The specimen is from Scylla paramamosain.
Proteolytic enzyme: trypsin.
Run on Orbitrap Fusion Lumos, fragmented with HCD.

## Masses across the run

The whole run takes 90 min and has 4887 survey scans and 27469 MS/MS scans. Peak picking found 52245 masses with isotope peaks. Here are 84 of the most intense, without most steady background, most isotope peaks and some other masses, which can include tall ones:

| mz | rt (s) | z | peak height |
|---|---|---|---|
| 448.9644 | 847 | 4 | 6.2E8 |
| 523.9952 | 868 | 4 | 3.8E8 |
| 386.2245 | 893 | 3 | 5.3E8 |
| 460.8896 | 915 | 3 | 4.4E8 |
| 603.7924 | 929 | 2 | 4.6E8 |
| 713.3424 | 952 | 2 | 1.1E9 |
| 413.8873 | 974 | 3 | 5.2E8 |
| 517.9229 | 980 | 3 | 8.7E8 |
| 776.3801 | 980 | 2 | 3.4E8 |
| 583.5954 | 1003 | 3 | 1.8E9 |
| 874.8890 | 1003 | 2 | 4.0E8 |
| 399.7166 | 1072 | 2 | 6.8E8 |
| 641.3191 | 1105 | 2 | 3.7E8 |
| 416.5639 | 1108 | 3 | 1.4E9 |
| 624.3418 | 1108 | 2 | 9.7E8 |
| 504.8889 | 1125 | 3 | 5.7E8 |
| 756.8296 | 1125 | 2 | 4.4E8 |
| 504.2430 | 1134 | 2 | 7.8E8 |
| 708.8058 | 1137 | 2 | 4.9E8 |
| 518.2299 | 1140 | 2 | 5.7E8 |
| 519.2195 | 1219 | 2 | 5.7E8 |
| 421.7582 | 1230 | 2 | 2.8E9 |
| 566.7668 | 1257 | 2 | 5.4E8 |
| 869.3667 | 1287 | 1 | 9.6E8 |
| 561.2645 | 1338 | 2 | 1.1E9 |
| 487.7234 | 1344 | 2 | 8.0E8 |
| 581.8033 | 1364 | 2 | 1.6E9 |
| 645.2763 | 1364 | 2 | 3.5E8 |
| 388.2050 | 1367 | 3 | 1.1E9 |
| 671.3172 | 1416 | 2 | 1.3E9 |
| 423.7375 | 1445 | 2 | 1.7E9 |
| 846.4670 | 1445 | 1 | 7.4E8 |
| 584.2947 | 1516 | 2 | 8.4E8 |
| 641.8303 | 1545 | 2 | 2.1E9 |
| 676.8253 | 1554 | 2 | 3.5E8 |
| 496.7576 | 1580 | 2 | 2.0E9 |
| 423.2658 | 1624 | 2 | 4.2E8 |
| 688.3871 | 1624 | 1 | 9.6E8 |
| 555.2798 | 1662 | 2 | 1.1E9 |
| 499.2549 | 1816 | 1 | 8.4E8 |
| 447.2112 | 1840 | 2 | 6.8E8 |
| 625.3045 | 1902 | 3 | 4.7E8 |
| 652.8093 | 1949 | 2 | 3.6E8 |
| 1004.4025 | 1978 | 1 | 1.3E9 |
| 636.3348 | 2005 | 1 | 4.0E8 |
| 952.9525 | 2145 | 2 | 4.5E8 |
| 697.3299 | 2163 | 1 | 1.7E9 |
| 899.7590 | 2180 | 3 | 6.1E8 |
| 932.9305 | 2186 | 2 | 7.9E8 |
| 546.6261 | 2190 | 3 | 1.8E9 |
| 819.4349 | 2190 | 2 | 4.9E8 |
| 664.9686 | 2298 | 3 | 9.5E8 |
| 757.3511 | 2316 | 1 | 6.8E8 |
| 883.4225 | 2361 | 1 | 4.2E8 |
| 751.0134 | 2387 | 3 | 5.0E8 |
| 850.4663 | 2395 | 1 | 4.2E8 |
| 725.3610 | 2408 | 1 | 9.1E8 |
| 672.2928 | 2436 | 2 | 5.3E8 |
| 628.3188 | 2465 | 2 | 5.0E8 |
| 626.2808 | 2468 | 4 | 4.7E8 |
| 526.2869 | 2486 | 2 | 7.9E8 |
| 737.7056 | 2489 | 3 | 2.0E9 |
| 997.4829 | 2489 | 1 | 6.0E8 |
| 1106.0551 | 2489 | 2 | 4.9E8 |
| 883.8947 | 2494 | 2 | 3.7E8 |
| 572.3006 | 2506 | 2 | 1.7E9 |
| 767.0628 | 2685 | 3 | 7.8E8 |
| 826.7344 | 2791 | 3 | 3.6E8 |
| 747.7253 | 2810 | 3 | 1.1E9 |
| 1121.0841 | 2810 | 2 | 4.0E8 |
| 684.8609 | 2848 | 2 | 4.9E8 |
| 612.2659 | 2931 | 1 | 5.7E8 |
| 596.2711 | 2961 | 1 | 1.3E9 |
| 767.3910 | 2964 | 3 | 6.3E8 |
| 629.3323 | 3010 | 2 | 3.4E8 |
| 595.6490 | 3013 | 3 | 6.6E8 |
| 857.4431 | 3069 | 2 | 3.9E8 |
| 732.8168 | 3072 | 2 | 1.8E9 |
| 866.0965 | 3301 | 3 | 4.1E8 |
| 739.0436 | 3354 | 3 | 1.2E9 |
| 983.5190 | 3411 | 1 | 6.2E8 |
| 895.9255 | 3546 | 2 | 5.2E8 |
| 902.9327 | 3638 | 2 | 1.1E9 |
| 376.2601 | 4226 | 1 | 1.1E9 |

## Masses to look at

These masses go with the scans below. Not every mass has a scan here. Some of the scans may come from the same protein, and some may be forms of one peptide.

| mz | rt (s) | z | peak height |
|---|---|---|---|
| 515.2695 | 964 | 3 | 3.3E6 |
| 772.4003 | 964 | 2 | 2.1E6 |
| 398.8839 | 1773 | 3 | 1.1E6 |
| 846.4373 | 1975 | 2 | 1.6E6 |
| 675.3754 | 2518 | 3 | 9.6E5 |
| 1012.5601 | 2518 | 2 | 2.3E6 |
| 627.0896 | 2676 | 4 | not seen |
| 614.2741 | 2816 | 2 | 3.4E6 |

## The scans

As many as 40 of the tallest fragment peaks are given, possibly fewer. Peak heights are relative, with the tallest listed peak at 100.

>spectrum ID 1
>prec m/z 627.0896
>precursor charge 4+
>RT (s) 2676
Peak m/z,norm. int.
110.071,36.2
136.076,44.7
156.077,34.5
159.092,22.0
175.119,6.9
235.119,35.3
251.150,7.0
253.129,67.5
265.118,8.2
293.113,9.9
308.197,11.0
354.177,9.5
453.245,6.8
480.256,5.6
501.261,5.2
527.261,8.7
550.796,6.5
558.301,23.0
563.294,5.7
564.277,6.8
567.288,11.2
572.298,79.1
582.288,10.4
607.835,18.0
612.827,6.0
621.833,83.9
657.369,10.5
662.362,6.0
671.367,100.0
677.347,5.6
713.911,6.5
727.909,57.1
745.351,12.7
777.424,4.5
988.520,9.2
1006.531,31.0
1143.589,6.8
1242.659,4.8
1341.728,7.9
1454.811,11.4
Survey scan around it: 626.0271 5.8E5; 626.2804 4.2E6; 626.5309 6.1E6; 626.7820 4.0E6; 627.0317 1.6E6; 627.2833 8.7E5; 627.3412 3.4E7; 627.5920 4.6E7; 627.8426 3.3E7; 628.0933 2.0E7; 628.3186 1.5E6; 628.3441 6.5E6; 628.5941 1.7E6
Marked peaks: no assignments
Peptide: no reliable match

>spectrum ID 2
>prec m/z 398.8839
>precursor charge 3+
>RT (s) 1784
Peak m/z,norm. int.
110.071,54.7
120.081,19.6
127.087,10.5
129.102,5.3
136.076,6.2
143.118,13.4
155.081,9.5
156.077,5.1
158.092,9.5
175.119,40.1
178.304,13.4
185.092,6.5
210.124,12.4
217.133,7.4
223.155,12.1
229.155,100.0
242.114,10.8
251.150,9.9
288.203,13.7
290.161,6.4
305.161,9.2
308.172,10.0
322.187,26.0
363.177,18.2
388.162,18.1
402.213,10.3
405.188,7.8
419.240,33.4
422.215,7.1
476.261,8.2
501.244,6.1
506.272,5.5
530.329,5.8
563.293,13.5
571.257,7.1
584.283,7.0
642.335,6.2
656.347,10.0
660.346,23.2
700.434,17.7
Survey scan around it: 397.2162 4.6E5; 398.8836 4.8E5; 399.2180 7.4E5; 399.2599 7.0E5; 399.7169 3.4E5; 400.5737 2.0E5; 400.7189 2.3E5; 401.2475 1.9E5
Marked peaks:
* 175.119 = y1 +R
* 322.187 = y2 +F
* 419.240 = y3 +P
* 210.124 = y3++
* 506.272 = y4 +S
* 563.293 = y5 +G
* 660.346 = y6 +P
* 422.215 = b4
* 158.092 = y1-NH3
* 305.161 = y2-NH3
* 402.213 = y3-NH3
* 642.335 = y6-H2O
* 405.188 = b4-NH3
* 127.087 = internal PG-CO
* 155.081 = internal PG
* 185.092 = internal SP
* 223.155 = internal IH-CO
* 242.114 = internal PGS
* 251.150 = internal IH
* 308.172 = internal GIH
* 110.071 = imm H
* 120.081 = imm F
Peptide: NGIHIPGSPFR (prob. 99%)
Source protein: Filamin-A (O3P69_013002, A0AAW0TTV3)

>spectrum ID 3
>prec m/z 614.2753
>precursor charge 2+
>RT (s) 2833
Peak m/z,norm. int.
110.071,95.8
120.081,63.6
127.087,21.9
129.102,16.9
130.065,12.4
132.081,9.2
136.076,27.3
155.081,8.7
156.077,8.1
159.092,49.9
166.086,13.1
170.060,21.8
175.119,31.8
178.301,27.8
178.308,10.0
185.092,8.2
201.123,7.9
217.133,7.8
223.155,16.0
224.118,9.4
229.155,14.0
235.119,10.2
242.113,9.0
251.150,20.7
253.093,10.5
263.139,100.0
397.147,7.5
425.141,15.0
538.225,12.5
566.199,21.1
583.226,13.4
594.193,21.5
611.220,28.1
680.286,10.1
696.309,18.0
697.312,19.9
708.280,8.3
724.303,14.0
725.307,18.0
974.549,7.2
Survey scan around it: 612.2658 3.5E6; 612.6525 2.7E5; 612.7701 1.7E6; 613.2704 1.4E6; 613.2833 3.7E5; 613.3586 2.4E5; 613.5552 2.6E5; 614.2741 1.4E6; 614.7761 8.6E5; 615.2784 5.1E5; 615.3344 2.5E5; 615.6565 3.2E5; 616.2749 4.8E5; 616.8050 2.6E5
Marked peaks:
* 166.086 = y1 +F
* 263.139 = y2 +P
* 611.220 = b5
* 724.303 = b6 +I
* 583.226 = a5
* 696.309 = a6
* 127.087 = internal PG-CO
* 155.081 = internal PG
* 185.092 = internal SP
* 223.155 = internal HI-CO
* 242.113 = internal PGS
* 251.150 = internal HI
* 253.093 = internal DH
* 425.141 = internal GDDH
* 110.071 = imm H
* 120.081 = imm F
* 159.092 = imm W
Peptide: WGDDHIPGSPF (prob. 75%)
Source protein: Filamin-A (O3P69_013002, A0AAW0TTV3), if the peptide is right

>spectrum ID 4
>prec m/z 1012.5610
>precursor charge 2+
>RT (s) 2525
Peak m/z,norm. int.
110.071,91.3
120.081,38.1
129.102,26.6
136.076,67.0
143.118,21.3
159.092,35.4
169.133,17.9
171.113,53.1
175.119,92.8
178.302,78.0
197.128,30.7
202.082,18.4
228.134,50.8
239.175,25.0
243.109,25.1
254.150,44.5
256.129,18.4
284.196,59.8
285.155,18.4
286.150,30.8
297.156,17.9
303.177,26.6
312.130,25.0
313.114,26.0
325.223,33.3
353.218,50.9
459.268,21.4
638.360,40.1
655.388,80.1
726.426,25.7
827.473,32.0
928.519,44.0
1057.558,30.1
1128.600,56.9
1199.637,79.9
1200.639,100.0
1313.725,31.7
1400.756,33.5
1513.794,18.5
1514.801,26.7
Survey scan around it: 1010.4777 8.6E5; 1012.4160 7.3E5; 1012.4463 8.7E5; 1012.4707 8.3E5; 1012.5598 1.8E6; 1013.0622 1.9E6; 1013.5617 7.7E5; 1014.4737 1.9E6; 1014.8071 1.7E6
Marked peaks:
* 175.119 = y1 +R
* 303.177 = y2 +Q
* 459.268 = y4 +GV
* 655.388 = y6 +PV
* 726.426 = y7 +A
* 827.473 = y8 +T
* 928.519 = y9 +T
* 1057.558 = y10 +E
* 1128.600 = y11 +A
* 1199.637 = y12 +A
* 1513.794 = y15 +NSI
* 171.113 = b2 +IG
* 284.196 = b3 +L
* 286.150 = y2-NH3
* 638.360 = y6-NH3
* 143.118 = a2
* 169.133 = internal PV-CO
* 197.128 = internal PV
* 202.082 = internal NS
* 228.134 = internal VQ
* 243.109 = internal QN
* 254.150 = internal PVG
* 285.155 = internal GVQ
* 353.218 = internal PVGV
* 1200.639 = y12 iso1
* 1514.801 = y15 iso1
Peptide: IGLVQNSIAAETTAPVGVQR (prob. 99%)
Source protein: Beta-ureidopropionase (O3P69_006202, A0AAW0U8Z0)

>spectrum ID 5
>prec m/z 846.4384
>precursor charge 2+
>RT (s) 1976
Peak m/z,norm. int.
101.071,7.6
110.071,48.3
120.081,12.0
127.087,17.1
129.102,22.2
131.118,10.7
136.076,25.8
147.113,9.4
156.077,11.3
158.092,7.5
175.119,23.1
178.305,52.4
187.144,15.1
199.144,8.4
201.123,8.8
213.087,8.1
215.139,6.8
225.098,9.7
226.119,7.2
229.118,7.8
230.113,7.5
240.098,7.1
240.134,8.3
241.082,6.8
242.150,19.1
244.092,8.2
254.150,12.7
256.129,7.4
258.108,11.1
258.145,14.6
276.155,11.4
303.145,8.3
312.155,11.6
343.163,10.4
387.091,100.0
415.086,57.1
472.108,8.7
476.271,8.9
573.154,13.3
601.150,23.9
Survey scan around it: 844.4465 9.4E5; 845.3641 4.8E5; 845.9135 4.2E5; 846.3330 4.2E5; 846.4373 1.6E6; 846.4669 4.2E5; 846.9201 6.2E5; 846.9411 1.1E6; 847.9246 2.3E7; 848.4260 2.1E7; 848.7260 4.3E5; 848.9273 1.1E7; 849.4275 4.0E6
Marked peaks:
* 147.113 = y1 +K
* 276.155 = y2 +E
* 476.271 = y4 +TV
* 129.102 = y1-H2O
* 258.145 = y2-H2O
* 254.150 = b3-H2O
* 101.071 = imm Q
Peptide: GTIQESSSVVVETVEK (prob. 60%)
Source protein: Filamin-A (O3P69_013002, A0AAW0TTV3), if the peptide is right

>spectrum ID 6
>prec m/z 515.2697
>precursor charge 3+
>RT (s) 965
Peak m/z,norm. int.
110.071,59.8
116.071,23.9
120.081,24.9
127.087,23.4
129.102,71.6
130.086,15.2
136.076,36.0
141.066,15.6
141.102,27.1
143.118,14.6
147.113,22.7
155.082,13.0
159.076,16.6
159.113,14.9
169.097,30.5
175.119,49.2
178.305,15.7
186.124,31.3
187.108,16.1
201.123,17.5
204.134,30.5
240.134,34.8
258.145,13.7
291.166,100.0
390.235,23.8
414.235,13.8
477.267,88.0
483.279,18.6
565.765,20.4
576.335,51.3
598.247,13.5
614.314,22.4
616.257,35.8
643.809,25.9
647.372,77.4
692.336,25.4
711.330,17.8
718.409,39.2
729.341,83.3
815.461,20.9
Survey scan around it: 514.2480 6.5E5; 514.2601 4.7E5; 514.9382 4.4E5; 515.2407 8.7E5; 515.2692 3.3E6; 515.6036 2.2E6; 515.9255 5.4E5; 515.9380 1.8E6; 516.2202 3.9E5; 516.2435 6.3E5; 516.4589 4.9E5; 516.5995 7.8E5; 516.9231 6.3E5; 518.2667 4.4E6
Marked peaks:
* 147.113 = y1 +K
* 204.134 = y2 +G
* 291.166 = y3 +S
* 390.235 = y4 +V
* 477.267 = y5 +S
* 576.335 = y6 +V
* 647.372 = y7 +A
* 718.409 = y8 +A
* 815.461 = y9 +P
* 414.235 = b4
* 614.314 = b6 +EA
* 729.341 = b7 +D
* 129.102 = y1-H2O
* 130.086 = y1-NH3
* 186.124 = y2-H2O
* 187.108 = y2-NH3
* 141.102 = b3-H2O++
* 711.330 = b7-H2O
* 143.118 = a2
* 169.097 = internal PA
* 240.134 = internal PAA
* 258.145 = internal AVS
Peptide: IGKDEADPAAVSVSGK (prob. 99%)
Source protein: Filamin-A (O3P69_013002, A0AAW0TTV3)

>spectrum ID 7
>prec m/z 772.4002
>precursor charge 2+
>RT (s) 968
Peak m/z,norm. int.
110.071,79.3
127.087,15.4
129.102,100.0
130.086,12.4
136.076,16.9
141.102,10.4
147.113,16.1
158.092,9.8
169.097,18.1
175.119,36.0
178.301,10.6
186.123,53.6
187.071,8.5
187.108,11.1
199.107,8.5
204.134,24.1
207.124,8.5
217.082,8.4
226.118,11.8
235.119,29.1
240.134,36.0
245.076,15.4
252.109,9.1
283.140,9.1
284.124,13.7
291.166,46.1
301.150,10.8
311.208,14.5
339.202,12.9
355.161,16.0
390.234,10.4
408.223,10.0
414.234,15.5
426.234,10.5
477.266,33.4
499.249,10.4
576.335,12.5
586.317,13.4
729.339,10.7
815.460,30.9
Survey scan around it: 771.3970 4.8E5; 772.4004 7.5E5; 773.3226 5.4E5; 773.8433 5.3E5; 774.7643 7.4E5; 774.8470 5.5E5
The same neutral mass as scan 6, at another charge and at about the same time. Shared peaks include that scan's b7, y1, y2, y3, y4, y5, y6 and y9.
Marked peaks:
* 147.113 = y1 +K
* 204.134 = y2 +G
* 291.166 = y3 +S
* 390.234 = y4 +V
* 477.266 = y5 +S
* 576.335 = y6 +V
* 815.460 = y9 +PAA
* 414.234 = b4
* 729.339 = b7 +EAD
* 129.102 = y1-H2O
* 130.086 = y1-NH3
* 186.123 = y2-H2O
* 187.108 = y2-NH3
* 240.134 = internal PAA
* 284.124 = internal ADP
* 301.150 = internal GKD
* 339.202 = internal PAAV
* 355.161 = internal ADPA
* 426.234 = internal PAAVS
Peptide: IGKDEADPAAVSVSGK (prob. 99%)
Source protein: Filamin-A (O3P69_013002, A0AAW0TTV3)

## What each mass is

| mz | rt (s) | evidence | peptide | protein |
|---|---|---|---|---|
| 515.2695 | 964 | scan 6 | IGKDEADPAAVSVSGK | Filamin-A (A0AAW0TTV3) |
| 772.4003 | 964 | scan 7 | IGKDEADPAAVSVSGK | Filamin-A (A0AAW0TTV3) |
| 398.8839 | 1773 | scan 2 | NGIHIPGSPFR | Filamin-A (A0AAW0TTV3) |
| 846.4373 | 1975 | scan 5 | GTIQESSSVVVETVEK (uncertain) | Filamin-A (A0AAW0TTV3), if the peptide is right |
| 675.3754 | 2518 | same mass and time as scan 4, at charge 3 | IGLVQNSIAAETTAPVGVQR | Beta-ureidopropionase (A0AAW0U8Z0) |
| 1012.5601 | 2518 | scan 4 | IGLVQNSIAAETTAPVGVQR | Beta-ureidopropionase (A0AAW0U8Z0) |
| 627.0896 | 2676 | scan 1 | unassigned | - |
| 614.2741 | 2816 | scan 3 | WGDDHIPGSPF (uncertain) | Filamin-A (A0AAW0TTV3), if the peptide is right |

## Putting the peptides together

- Scans 2, 6 and 7: 2 peptides of Filamin-A (O3P69_013002, A0AAW0TTV3). These scans cover residues 1026-1036 and 1039-1054 of its 1265 residues. Scans 3 and 5 may belong here too.